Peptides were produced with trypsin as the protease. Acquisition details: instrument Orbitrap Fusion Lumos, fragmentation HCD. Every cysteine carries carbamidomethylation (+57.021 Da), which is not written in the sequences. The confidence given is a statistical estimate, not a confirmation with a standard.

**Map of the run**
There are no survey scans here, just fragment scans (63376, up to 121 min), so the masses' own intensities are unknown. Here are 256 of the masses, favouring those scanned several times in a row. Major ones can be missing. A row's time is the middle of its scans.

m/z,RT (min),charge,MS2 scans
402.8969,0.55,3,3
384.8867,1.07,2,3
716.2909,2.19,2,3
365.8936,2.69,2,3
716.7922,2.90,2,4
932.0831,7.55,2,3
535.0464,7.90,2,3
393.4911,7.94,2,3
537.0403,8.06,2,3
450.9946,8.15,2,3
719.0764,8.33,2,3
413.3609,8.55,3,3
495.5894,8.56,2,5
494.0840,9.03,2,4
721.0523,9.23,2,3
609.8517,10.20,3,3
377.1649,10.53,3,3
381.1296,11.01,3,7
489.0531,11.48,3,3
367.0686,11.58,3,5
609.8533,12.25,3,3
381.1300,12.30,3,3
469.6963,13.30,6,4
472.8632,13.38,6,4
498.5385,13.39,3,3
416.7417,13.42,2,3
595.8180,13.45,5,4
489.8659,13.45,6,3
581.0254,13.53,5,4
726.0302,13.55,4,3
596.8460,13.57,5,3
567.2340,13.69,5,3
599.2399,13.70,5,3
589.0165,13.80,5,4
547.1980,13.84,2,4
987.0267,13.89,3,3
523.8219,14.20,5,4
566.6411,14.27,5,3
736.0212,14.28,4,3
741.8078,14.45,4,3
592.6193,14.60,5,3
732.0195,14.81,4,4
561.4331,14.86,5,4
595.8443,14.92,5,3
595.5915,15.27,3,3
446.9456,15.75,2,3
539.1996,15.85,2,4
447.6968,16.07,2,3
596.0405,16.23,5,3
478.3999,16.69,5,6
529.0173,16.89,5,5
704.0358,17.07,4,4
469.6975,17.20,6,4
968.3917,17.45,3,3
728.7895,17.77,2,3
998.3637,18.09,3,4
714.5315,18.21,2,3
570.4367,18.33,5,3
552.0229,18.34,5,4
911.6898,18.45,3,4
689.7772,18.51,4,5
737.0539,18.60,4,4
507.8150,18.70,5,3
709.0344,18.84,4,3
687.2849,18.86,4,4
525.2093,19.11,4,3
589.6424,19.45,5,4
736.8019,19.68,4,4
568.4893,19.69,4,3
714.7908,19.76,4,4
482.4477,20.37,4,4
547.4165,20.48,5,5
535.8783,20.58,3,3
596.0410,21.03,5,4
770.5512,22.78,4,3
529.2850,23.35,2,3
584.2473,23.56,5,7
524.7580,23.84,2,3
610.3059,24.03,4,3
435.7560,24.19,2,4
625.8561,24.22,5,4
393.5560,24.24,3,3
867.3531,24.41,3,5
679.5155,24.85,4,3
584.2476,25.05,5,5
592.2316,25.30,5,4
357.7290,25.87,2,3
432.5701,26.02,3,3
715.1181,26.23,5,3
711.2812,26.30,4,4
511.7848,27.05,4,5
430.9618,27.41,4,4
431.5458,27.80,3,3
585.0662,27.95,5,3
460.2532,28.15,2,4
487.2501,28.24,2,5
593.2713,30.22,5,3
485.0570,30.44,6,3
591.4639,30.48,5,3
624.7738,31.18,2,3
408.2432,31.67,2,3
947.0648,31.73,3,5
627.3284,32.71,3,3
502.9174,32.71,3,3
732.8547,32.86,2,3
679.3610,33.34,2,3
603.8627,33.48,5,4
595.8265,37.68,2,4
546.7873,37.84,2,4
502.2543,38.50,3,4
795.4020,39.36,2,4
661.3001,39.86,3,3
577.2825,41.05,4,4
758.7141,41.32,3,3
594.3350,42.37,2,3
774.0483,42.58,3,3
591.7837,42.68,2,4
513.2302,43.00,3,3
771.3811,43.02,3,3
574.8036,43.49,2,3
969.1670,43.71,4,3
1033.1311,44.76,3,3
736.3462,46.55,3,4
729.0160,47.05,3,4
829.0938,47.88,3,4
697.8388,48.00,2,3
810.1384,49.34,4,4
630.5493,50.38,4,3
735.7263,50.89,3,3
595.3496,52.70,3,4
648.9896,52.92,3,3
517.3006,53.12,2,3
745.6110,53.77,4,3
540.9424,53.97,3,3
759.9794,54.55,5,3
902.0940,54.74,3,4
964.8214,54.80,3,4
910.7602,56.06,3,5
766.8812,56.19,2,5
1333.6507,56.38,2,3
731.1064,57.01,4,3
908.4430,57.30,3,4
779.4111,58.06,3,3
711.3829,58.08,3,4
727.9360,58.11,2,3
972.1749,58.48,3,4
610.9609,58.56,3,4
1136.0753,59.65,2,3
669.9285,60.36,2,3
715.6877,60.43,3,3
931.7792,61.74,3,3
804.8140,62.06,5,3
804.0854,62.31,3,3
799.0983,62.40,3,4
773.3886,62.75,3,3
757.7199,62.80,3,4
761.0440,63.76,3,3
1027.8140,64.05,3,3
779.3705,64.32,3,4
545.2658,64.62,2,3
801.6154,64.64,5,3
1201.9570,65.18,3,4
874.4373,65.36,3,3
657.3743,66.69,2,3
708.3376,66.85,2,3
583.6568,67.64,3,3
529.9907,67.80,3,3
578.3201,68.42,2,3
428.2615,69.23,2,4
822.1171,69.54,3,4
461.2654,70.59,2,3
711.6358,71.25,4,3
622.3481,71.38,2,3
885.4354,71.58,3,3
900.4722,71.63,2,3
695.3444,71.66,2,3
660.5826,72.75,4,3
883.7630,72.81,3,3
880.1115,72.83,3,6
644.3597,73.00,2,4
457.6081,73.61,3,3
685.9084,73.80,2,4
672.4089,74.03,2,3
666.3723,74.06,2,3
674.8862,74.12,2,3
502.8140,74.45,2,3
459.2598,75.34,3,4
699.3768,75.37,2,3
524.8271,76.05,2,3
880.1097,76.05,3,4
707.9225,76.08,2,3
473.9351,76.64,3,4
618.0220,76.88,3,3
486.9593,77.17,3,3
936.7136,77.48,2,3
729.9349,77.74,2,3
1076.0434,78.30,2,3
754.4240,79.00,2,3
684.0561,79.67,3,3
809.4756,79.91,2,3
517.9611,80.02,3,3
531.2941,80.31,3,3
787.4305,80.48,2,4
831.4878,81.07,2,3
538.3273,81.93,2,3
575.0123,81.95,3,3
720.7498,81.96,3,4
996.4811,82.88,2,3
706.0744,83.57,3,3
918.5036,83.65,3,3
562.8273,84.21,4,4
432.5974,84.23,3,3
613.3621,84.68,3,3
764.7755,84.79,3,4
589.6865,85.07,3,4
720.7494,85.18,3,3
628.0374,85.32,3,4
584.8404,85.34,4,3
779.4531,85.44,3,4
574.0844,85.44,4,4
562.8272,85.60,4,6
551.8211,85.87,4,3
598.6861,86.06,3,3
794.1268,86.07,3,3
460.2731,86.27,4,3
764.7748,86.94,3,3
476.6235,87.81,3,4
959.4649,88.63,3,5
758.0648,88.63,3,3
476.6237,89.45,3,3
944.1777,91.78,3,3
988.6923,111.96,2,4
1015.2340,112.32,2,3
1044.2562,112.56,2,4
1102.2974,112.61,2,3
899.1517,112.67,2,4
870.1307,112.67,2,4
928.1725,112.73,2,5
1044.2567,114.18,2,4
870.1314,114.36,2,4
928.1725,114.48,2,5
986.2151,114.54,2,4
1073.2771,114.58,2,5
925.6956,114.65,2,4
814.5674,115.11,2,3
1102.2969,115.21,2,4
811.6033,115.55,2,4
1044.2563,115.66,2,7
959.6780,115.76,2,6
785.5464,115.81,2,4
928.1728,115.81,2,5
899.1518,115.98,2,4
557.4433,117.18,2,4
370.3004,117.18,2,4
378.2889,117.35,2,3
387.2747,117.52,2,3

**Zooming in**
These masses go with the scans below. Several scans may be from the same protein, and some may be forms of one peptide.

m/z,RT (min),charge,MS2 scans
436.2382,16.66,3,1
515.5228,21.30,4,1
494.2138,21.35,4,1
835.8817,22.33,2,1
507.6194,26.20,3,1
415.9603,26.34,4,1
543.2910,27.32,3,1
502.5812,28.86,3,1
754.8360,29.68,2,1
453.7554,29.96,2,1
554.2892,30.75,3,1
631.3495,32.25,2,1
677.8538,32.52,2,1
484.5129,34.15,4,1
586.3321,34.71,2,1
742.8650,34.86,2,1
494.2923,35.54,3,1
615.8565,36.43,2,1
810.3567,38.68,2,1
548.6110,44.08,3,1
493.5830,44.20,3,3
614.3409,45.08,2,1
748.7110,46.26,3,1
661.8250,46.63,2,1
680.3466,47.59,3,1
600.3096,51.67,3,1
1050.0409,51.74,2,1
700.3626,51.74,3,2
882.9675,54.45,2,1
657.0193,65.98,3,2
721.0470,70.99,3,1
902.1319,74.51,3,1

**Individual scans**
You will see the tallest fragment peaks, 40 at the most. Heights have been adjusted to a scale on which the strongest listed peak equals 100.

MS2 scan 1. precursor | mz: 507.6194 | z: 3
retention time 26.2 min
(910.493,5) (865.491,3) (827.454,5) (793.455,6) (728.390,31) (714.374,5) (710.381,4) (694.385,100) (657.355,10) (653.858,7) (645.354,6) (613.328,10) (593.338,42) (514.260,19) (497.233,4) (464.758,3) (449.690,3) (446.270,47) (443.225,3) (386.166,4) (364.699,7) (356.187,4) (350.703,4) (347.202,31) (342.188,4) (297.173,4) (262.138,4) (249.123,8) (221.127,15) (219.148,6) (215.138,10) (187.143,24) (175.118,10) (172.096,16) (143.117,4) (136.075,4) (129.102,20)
Fragment ions: y1 = 175.118; a2 = 187.143; b2 = 215.138; internal-TF-28 = 221.127; internal-TF = 249.123; y5^2 = 297.173; y3 = 347.202; b7-17^2 = 356.187; b7^2 = 364.699; internal-EGQA = 386.166; internal-KEGQ = 443.225; y4 = 446.270; b9^2 = 464.758; y5 = 593.338; y12^2 = 653.858; b6 = 657.355; y6 = 694.385; b7-18 = 710.381; b7 = 728.390; y7 = 793.455; b8 = 827.454; b9-18 = 910.493
Peptide: TLKEGQAVTFVATR (near certain)

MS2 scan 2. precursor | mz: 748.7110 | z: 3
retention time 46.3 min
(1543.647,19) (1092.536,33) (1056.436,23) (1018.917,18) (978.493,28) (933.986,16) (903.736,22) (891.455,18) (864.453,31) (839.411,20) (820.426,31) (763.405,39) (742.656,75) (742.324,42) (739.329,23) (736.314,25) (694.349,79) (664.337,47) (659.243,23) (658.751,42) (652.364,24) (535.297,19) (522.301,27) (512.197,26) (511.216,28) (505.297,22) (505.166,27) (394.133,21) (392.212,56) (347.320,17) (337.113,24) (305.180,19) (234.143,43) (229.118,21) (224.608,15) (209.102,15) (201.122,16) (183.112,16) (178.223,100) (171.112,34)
Fragment ions: b2 = 209.102; y4 = 522.301; b6 = 535.297; b7 = 664.337; y6 = 694.349; b8 = 763.405; b9 = 820.426; y8 = 864.453; y9 = 978.493; y10 = 1092.536
Peptide: HAAALAEVGFNANNGIGDLYAR (very likely)

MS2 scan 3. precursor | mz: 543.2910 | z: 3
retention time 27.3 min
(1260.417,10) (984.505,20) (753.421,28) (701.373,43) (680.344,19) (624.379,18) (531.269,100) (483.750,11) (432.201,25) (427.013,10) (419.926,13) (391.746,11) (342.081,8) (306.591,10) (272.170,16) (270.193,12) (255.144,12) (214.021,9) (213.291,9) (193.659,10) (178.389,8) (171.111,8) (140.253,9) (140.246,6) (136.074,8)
Fragment ions: internal-LG = 171.111; y2-17 = 255.144; b2 = 270.193; y2 = 272.170; y3 = 432.201; b10-18^2 = 483.750; y4 = 531.269; b6 = 624.379; y6 = 701.373; b7 = 753.421; b10 = 984.505
Peptide: LRPSLGESSGIVCPR (near certain)

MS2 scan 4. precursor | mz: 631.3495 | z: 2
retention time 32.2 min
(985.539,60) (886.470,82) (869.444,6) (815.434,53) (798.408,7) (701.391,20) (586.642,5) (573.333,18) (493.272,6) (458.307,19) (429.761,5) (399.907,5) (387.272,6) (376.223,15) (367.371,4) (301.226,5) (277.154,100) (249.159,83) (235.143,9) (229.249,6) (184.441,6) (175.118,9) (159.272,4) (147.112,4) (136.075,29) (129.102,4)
Fragment ions: imm(Y) = 136.075; y1 = 175.118; a2 = 249.159; b2 = 277.154; b3 = 376.223; y3 = 387.272; y4 = 458.307; y9^2 = 493.272; y5 = 573.333; y6 = 701.391; y7-17 = 798.408; y7 = 815.434; y8-17 = 869.444; y8 = 886.470; y9 = 985.539
Peptide: LYVANQDALVR (near certain)

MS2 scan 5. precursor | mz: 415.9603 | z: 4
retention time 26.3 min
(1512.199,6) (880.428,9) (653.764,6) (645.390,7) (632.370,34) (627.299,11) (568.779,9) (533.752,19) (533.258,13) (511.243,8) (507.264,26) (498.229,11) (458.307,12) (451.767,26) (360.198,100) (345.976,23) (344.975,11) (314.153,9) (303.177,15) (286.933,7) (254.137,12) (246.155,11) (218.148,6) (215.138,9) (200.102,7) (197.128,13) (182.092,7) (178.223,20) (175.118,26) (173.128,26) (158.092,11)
Fragment ions: y1-17 = 158.092; y1 = 175.118; b2-18 = 182.092; b2 = 200.102; y2 = 246.155; y5^2 = 254.137; y3 = 303.177; y4 = 360.198; b9-17^2 = 498.229; y5 = 507.264; b10-18^2 = 533.258; b10-17^2 = 533.752; b11-18^2 = 568.779; b8-17 = 880.428
Peptide: QALDKHGFDAAFGGAR (very likely)

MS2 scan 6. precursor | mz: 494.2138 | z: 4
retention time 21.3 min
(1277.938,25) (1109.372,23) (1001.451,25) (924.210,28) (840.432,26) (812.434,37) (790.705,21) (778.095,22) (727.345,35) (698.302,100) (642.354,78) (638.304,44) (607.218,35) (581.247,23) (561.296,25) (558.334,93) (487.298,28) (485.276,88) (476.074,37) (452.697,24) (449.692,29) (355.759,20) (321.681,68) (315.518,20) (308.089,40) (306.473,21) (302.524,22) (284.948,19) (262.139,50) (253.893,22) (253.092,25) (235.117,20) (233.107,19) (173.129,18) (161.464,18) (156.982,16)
Fragment ions: y9^2 = 581.247; y5 = 638.304; y11^2 = 698.302; y8 = 1001.451
Peptide: FSDTQPHCPEHWGGYR (very likely)

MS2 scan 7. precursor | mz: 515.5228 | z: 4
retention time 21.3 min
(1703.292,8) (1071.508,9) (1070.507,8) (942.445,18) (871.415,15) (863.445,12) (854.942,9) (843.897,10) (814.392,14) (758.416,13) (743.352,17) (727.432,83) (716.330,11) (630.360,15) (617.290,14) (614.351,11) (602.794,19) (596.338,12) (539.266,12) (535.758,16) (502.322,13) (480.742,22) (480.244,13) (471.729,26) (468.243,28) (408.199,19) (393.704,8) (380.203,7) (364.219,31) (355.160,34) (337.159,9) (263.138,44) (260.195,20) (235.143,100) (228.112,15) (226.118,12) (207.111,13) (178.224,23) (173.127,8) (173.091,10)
Fragment ions: internal-TA = 173.091; internal-QP = 226.118; a2 = 235.143; y2 = 260.195; b2 = 263.138; internal-GAAH = 337.159; internal-PQE = 355.160; y6^2 = 364.219; internal-PQEL = 468.243; y4 = 502.322; internal-PQELK = 596.338; b12^2 = 602.794; y6 = 727.432; b16^2 = 843.897; y16-17^2 = 854.942; y16^2 = 863.445
Peptide: VYAGAAHPHTAQQPQELKI (very likely)

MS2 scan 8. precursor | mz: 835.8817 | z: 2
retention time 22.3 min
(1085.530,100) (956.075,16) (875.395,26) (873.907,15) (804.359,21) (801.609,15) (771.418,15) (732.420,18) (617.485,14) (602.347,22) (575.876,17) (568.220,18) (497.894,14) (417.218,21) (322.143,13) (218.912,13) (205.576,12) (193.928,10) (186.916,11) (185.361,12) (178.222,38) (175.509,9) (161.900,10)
Fragment ions: y4 = 417.218; b6-18 = 568.220; y8 = 804.359; y9 = 875.395; y11 = 1085.530
Peptide: GMGPDQPIASNADANGR (very likely)

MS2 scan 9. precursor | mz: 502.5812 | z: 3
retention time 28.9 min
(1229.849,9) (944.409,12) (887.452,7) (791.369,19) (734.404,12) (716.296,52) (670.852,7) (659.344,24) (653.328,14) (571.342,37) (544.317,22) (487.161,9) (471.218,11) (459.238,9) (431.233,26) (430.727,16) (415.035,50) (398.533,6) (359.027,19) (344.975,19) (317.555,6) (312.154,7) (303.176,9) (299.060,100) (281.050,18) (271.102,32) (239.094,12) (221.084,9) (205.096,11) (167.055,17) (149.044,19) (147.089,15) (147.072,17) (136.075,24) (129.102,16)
Fragment ions: y2 = 303.176; y3 = 431.233; y4 = 544.317; y10^2 = 653.328; y5 = 659.344; b6-18 = 716.296; y7 = 887.452; b8-18 = 944.409
Peptide: EAFRDDIDLQQR (near certain)

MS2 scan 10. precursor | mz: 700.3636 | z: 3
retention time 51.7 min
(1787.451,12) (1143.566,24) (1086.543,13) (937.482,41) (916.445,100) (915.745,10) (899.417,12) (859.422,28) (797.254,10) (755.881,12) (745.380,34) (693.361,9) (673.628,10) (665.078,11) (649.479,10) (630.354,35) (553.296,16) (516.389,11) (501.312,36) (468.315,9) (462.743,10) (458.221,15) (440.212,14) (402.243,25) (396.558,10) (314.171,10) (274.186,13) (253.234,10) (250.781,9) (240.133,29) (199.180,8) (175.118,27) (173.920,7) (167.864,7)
Fragment ions: y1 = 175.118; b3-18 = 240.133; y2 = 274.186; internal-LEA = 314.171; y3 = 402.243; b5-18 = 440.212; b5 = 458.221; y4 = 501.312; b6-18 = 553.296; y5 = 630.354; y6 = 745.380; y15-18^2 = 755.881; y7 = 859.422; y8-17 = 899.417; y8 = 916.445; y10 = 1086.543; y11 = 1143.566
Peptide: GSLEALQGSLGGLGNDEVQVR (near certain)

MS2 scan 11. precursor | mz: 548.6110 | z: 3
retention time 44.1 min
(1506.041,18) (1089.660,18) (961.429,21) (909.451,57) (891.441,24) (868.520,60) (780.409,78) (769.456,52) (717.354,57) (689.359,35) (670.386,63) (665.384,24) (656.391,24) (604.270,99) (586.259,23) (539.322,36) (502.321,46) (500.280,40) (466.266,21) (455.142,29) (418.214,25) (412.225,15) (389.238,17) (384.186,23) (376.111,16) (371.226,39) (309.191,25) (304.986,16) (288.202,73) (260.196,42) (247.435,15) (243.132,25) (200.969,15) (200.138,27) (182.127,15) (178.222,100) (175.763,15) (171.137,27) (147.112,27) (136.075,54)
Fragment ions: imm(Y) = 136.075; y1 = 147.112; internal-IE = 243.132; y2 = 260.196; y3-18 = 371.226; b4-18 = 384.186; y3 = 389.238; y4 = 502.321; b6-18 = 604.270; y5 = 665.384; b7-18 = 717.354; y6 = 780.409; y7-18 = 891.441; y7 = 909.451; b9-18 = 961.429
Peptide: EGSKYGIEDYLEIK (near certain)
Probable co-eluting peptide: QVVVGLPDIR, charge 2, m/z 548.33; its peaks: y2 = 288.202; y4 = 500.280; y6 = 670.386; y7 = 769.456; y8 = 868.520

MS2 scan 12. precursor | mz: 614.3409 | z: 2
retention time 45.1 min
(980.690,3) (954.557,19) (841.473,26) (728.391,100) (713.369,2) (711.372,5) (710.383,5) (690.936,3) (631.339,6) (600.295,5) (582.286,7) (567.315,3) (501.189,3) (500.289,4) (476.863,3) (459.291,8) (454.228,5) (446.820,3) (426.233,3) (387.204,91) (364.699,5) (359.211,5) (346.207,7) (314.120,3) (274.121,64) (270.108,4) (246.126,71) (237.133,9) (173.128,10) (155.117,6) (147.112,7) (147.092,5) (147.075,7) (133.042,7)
Fragment ions: a1 = 133.042; y1 = 147.112; a2 = 246.126; internal-PGD = 270.108; b2 = 274.121; y3 = 346.207; a3 = 359.211; y7^2 = 364.699; b3 = 387.204; internal-PGDLA = 454.228; y4 = 459.291; b4 = 500.289; internal-PGDLAQ = 582.286; y6 = 631.339; y7-18 = 710.383; y7 = 728.391; y8 = 841.473; y9 = 954.557
Peptide: CLLLPGDLAQK (near certain)

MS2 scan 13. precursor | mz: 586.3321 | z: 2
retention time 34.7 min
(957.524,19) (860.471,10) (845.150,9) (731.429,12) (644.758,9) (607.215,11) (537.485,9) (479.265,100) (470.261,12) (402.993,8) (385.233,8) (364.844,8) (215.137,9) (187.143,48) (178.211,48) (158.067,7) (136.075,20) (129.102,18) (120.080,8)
Fragment ions: y1-18 = 129.102; a2 = 187.143; b2 = 215.137; y9-18^2 = 470.261; y9^2 = 479.265; y7 = 731.429; y8 = 860.471; y9 = 957.524
Peptide: TLPEETLAAVK (very likely)

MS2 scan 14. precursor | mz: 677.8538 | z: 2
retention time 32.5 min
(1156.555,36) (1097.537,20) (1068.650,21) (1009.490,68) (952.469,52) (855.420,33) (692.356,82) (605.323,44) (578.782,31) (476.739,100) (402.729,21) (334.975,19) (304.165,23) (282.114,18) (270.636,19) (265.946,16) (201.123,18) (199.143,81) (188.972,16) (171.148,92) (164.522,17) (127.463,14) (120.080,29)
Fragment ions: imm(F) = 120.080; a2 = 171.148; b2 = 199.143; internal-TV = 201.123; internal-VFG = 304.165; y9^2 = 476.739; y11^2 = 578.782; y6 = 605.323; y7 = 692.356; y8 = 855.420; y9 = 952.469; y10 = 1009.490; y11 = 1156.555
Peptide: VVFGPYSGSNTVK (near certain)

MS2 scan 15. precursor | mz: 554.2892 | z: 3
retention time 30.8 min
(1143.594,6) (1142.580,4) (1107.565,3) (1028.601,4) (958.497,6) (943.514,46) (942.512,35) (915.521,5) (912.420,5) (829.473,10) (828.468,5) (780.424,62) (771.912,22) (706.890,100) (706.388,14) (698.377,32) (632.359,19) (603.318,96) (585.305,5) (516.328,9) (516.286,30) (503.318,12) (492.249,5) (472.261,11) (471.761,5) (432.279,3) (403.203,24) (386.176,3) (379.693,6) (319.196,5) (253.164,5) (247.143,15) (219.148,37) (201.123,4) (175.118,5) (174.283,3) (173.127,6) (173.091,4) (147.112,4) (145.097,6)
Fragment ions: y1 = 147.112; y2-17 = 201.123; y3 = 319.196; y4 = 432.279; y5 = 503.318; y11^2 = 516.286; y6 = 632.359; b9-18 = 912.420
Peptide: YSHIEGVGSVEAITAK (very likely)
Probable co-eluting peptide: VFLRPGTGNISINNR, charge 3, m/z 553.31; its peaks: y1 = 175.118; b2 = 247.143; y3 = 403.203; b4 = 516.328; y5 = 603.318; b8 = 828.468; b9 = 942.512; y11 = 1142.580

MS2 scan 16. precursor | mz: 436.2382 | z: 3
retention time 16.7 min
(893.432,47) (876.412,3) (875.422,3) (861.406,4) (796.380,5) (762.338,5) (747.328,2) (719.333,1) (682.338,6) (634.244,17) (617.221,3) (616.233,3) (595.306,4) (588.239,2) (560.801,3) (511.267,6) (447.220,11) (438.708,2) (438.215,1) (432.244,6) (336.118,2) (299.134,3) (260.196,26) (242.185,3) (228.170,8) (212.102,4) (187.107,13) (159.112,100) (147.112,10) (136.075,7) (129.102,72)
Fragment ions: y1-18 = 129.102; imm(Y) = 136.075; y1 = 147.112; a2 = 159.112; b2 = 187.107; internal-PN = 212.102; internal-VK = 228.170; y2-18 = 242.185; y2 = 260.196; internal-PNS = 299.134; internal-YGD = 336.118; y4 = 432.244; y8-18^2 = 438.215; y8-17^2 = 438.708; y8^2 = 447.220; y9^2 = 511.267; y10^2 = 560.801; y5 = 595.306; internal-PNSYGD = 634.244; y6 = 682.338; y7 = 796.380; y8-18 = 875.422; y8-17 = 876.412; y8 = 893.432
Peptide: SVVKPNSYGDIK (near certain)

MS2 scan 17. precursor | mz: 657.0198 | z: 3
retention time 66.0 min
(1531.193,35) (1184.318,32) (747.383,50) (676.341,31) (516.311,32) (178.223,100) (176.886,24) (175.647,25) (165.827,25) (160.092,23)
Fragment ions: y4 = 516.311; y5 = 676.341; y6 = 747.383
Peptide: TAPAELSPTLQLACDLIR (toss-up)

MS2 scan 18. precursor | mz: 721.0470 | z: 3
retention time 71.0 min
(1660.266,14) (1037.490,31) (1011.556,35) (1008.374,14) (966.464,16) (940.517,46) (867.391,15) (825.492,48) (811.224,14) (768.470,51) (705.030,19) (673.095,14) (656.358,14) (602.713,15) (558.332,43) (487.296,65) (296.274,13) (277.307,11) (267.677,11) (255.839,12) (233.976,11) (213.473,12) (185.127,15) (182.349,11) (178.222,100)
Fragment ions: internal-AI = 185.127; y5 = 487.296; y6 = 558.332; y8 = 768.470; y9 = 825.492; b7 = 867.391; y10 = 940.517; b8 = 966.464; y11 = 1011.556; b9 = 1037.490
Peptide: E[Methyl]FLENYGVAIADGPLAGLAAR (long shot) or EFLE[Methyl]NYGVAIADGPLAGLAAR (long shot)

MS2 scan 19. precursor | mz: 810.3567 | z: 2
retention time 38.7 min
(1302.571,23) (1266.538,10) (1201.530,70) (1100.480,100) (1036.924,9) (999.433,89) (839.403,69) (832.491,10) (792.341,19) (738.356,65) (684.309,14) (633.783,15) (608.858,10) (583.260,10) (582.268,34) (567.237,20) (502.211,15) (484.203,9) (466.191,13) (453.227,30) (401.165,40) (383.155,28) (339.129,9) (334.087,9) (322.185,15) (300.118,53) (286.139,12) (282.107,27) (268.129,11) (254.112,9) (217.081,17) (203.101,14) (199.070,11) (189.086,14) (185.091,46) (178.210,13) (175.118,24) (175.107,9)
Fragment ions: internal-TT-28 = 175.107; y1 = 175.118; internal-TT-18 = 185.091; a2 = 189.086; b2-18 = 199.070; internal-TT = 203.101; b2 = 217.081; internal-GVE-18 = 268.129; internal-GVE = 286.139; b3-18 = 300.118; y2 = 322.185; b4-18 = 401.165; y3 = 453.227; b5-18 = 502.211; y4 = 582.268; y6 = 738.356; y7 = 839.403; y8 = 999.433; y9 = 1100.480; y10 = 1201.530; y11 = 1302.571
Peptide: DTTTTTCTGVEMFR (near certain)

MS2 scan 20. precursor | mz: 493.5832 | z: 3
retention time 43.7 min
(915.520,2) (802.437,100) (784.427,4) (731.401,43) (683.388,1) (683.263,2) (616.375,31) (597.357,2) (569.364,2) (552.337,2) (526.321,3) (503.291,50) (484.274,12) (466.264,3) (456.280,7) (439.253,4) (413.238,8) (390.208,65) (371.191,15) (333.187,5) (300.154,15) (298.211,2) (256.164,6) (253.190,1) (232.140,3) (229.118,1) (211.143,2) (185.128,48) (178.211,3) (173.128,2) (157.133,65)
Fragment ions: no ion series assigned
Peptide: no confident match
Several fragments fit a peptide of similar m/z: ALADLLGTGR, charge 2, m/z 493.79; its peaks: b2 = 185.128; y2 = 232.140; b3 = 256.164; y3 = 333.187; b4 = 371.191; y4 = 390.208; b5 = 484.274; y5 = 503.291; b6 = 597.357; y6 = 616.375; y7 = 731.401; y8 = 802.437; y9 = 915.520

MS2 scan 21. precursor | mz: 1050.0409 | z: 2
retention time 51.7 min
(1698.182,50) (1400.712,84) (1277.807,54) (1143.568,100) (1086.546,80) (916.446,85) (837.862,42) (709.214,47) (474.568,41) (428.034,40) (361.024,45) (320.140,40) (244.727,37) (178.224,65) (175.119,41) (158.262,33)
The same neutral mass as scan 10, in a different charge state and at about the same time. Recurring here: scan 10's y1, y8, y10 and y11.
Fragment ions: y1 = 175.119; y8 = 916.446; y10 = 1086.546; y11 = 1143.568; y14 = 1400.712
Peptide: GSLEALQGSLGGLGNDEVQVR (very likely)

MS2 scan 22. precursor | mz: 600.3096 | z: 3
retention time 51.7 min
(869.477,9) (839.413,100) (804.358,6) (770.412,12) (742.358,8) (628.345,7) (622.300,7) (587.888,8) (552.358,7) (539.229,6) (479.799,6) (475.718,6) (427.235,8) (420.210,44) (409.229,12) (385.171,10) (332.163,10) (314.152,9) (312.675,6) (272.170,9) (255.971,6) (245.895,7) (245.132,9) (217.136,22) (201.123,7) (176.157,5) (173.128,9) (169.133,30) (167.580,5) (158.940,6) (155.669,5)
Fragment ions: internal-SL-28 = 173.128; internal-SL = 201.123; a2 = 217.136; b2 = 245.132; y2 = 272.170; b3-18 = 314.152; b3 = 332.163; y3 = 409.229; y7^2 = 420.210; b4-18 = 427.235; y6 = 742.358; y7 = 839.413
Peptide: LMSLIDSSIPGFEHPR (very likely)

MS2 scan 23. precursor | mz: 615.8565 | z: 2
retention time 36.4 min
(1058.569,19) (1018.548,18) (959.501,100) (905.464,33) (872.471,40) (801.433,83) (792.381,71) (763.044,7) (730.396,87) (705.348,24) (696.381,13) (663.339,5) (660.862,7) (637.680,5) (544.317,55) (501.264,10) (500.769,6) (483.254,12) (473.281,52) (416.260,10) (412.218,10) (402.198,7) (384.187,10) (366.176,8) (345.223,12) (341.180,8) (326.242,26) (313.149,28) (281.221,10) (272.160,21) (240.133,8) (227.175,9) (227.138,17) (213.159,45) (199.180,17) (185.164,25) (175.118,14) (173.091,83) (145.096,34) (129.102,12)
Fragment ions: y1 = 175.118; a2 = 185.164; b2 = 213.159; b3 = 326.242; y9-18^2 = 500.769; y9-17^2 = 501.264; b8 = 872.471; y8 = 905.464; y9 = 1018.548
Peptide: IVITTQESAIR (likely)
Probable co-eluting peptide: TAVSAAWAGAGIR, charge 2, m/z 615.83; its peaks: b2 = 173.091; b3 = 272.160; y3 = 345.223; y4 = 416.260; y5 = 473.281; y6 = 544.317; y7 = 730.396; y8 = 801.433; y10 = 959.501; y11 = 1058.569

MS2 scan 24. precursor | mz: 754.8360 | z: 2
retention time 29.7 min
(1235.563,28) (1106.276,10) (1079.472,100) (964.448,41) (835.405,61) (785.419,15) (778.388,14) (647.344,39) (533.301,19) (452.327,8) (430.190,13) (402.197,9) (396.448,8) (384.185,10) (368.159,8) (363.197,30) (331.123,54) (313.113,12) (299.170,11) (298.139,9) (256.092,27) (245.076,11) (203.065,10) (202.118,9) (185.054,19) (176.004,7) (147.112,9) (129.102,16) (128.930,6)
Fragment ions: b2-18 = 185.054; b2 = 203.065; internal-DE = 245.076; b3-18 = 256.092; b4-18 = 313.113; b4 = 331.123; y3 = 363.197; a5 = 402.197; b5 = 430.190; y5 = 533.301; y6 = 647.344; y7 = 778.388; y8 = 835.405; y9 = 964.448; y10 = 1079.472; y12 = 1235.563
Peptide: DSAGVDEGMNGLSTR (near certain)

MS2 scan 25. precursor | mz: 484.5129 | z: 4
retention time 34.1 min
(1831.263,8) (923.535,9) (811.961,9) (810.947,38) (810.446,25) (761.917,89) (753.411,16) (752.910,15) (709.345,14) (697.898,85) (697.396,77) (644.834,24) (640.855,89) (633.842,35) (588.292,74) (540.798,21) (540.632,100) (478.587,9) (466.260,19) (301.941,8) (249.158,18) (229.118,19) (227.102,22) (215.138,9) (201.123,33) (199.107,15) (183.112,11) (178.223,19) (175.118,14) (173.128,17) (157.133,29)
Fragment ions: y1 = 175.118; internal-PE-28 = 199.107; a2 = 201.123; internal-PE = 227.102; b2 = 229.118; y13^3 = 540.632; y8^2 = 540.798; y10^2 = 640.855; y11^2 = 697.396; y11^2+i = 697.898; y12-18^2 = 752.910; y12-17^2 = 753.411; y12^2 = 761.917; y13^2 = 810.446; y13^2+i = 810.947
Peptide: LDSPELSLHERELLQR (very likely)

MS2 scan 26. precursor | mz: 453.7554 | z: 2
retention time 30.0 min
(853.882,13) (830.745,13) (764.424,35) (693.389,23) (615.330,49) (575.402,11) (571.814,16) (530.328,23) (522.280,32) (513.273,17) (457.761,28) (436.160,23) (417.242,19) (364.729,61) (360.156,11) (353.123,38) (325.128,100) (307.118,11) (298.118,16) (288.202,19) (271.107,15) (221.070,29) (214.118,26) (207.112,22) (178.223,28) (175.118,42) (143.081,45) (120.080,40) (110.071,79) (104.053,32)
Fragment ions: b2 = 143.081; y1 = 175.118; b3 = 214.118; y2 = 288.202; y3 = 417.242; y4 = 530.328; y5 = 693.389; y6 = 764.424
Peptide: AAAYIELR (near certain)

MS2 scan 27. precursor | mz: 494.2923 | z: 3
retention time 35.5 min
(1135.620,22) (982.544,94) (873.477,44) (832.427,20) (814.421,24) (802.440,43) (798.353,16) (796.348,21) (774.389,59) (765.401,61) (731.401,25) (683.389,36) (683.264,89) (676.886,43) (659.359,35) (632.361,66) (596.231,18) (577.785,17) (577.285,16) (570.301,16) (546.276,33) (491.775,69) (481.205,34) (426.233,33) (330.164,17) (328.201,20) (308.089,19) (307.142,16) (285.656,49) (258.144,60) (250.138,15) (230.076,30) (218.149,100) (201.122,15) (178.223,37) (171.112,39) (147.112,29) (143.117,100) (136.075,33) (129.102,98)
Fragment ions: y1-18 = 129.102; y1 = 147.112; y2-17 = 201.122; y2 = 218.149; internal-SGL = 258.144; y8^2 = 491.775; b11^2 = 632.361; y12^2 = 676.886; internal-PWLRPD = 765.401; y8 = 982.544
Peptide: KSGLLPWLRPDAK (very likely)

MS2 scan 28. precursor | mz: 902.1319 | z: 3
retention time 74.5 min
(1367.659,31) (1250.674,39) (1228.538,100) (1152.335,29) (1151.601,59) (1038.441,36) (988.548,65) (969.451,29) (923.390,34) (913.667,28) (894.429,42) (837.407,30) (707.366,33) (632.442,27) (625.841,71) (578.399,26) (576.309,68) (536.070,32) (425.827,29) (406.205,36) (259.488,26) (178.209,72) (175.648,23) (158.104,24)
Fragment ions: y4 = 406.205; b7 = 707.366; y9 = 969.451; b10 = 988.548; b11 = 1151.601; y12 = 1228.538; b12 = 1250.674
Peptide: PGQPVEVAPIYVLLGSDEASYISGSR (very likely)

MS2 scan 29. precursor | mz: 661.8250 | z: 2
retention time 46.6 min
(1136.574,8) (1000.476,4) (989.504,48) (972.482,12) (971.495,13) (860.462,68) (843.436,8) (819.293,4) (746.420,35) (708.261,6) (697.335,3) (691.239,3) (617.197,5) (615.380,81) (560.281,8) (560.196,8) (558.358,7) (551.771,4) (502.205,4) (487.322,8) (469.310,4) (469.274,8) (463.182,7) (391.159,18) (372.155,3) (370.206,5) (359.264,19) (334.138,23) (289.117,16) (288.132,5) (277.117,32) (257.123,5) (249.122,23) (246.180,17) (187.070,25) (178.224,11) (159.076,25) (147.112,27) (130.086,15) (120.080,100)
Fragment ions: imm(F) = 120.080; y1-17 = 130.086; y1 = 147.112; a2 = 159.076; b2 = 187.070; y2 = 246.180; internal-FE-28 = 249.122; internal-GAQ = 257.123; internal-FE = 277.117; b3 = 334.138; y3 = 359.264; internal-GAQL = 370.206; internal-FEN = 391.159; b4 = 463.182; y4-18 = 469.310; y4 = 487.322; y5 = 558.358; b5-17 = 560.196; y10-17^2 = 560.281; y6 = 615.380; b6-17 = 691.239; b6 = 708.261; y7 = 746.420; b8-17 = 819.293; y8-17 = 843.436; y8 = 860.462; y9-18 = 971.495; y9-17 = 972.482; y9 = 989.504; y10 = 1136.574
Peptide: DAFENMGAQLVK (near certain)

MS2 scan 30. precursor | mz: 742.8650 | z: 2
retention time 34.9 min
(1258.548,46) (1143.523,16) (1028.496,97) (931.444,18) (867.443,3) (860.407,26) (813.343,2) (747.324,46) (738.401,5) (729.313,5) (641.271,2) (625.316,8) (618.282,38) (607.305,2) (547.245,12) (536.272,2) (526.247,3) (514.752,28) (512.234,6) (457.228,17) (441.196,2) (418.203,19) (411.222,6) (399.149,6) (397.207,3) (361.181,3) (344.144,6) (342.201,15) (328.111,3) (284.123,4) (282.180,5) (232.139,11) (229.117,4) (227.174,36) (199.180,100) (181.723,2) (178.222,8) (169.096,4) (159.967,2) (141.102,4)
Fragment ions: internal-PA-28 = 141.102; internal-PA = 169.096; internal-VE = 229.117; internal-PAL = 282.180; internal-DPA = 284.123; b3 = 342.201; internal-VED = 344.144; y3 = 361.181; internal-DPAL = 397.207; internal-PALE = 411.222; y4 = 418.203; internal-VEDP = 441.196; b4 = 457.228; y10^2 = 514.752; b5-18 = 536.272; y5 = 547.245; b6-18 = 607.305; y6 = 618.282; b6 = 625.316; y7-18 = 729.313; b7 = 738.401; y7 = 747.324; y8 = 860.407; b8 = 867.443; y9 = 931.444; y10 = 1028.496; y11 = 1143.523
Peptide: LVEDPALEAEGDAR (near certain)

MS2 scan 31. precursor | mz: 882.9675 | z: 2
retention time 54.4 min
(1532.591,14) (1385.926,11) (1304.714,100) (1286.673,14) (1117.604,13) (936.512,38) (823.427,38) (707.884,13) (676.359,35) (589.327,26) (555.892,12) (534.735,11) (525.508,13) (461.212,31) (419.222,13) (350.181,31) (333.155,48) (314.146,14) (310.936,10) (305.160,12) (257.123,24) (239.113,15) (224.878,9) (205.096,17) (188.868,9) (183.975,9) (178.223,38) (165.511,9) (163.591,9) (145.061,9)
Fragment ions: internal-SG = 145.061; b2 = 205.096; internal-QQ = 257.123; a3 = 305.160; internal-GQQ = 314.146; b3 = 333.155; y5 = 419.222; b4 = 461.212; y7 = 589.327; y8 = 676.359; y15-18^2 = 707.884; y9 = 823.427; y10 = 936.512; y14 = 1304.714
Peptide: FGQQPATVLFSGLSGAGK (very likely)

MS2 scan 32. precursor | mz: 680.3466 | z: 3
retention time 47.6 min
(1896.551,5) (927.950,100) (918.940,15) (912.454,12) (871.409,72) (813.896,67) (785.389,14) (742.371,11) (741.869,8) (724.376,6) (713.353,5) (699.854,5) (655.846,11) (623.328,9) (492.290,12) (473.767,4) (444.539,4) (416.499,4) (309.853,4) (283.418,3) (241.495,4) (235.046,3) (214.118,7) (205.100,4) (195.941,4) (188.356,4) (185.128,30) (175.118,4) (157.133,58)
Fragment ions: a2 = 157.133; y1 = 175.118; b2 = 185.128; y4 = 492.290; y5 = 623.328; y11^2 = 655.846; y12^2 = 713.353; y6 = 724.376; y13^2 = 741.869; y13^2+i = 742.371; y14^2 = 785.389; y15^2 = 813.896; y16^2 = 871.409; y8 = 912.454; y17-18^2 = 918.940; y17^2 = 927.950
Peptide: AILDGSGDREISTTMAFVR (near certain)

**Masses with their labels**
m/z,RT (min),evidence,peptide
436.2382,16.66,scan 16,SVVKPNSYGDIK
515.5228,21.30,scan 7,VYAGAAHPHTAQQPQELKI
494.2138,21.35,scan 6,FSDTQPHCPEHWGGYR
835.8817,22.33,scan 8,GMGPDQPIASNADANGR
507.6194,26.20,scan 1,TLKEGQAVTFVATR
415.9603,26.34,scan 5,QALDKHGFDAAFGGAR
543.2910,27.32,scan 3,LRPSLGESSGIVCPR
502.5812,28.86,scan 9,EAFRDDIDLQQR
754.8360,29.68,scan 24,DSAGVDEGMNGLSTR
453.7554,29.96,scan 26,AAAYIELR
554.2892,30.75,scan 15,YSHIEGVGSVEAITAK
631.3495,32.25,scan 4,LYVANQDALVR
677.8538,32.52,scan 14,VVFGPYSGSNTVK
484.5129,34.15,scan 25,LDSPELSLHERELLQR
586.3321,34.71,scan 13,TLPEETLAAVK
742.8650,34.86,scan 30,LVEDPALEAEGDAR
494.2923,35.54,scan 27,KSGLLPWLRPDAK
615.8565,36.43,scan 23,IVITTQESAIR (uncertain)
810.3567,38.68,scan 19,DTTTTTCTGVEMFR
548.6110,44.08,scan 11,EGSKYGIEDYLEIK
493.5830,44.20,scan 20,unassigned
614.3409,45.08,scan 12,CLLLPGDLAQK
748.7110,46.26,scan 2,HAAALAEVGFNANNGIGDLYAR
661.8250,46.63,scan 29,DAFENMGAQLVK
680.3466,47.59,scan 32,AILDGSGDREISTTMAFVR
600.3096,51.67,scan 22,LMSLIDSSIPGFEHPR
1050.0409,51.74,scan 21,GSLEALQGSLGGLGNDEVQVR
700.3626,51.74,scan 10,GSLEALQGSLGGLGNDEVQVR
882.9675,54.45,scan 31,FGQQPATVLFSGLSGAGK
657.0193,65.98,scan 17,TAPAELSPTLQLACDLIR (uncertain)
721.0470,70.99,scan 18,E[Methyl]FLENYGVAIADGPLAGLAAR (only a guess)
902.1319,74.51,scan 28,PGQPVEVAPIYVLLGSDEASYISGSR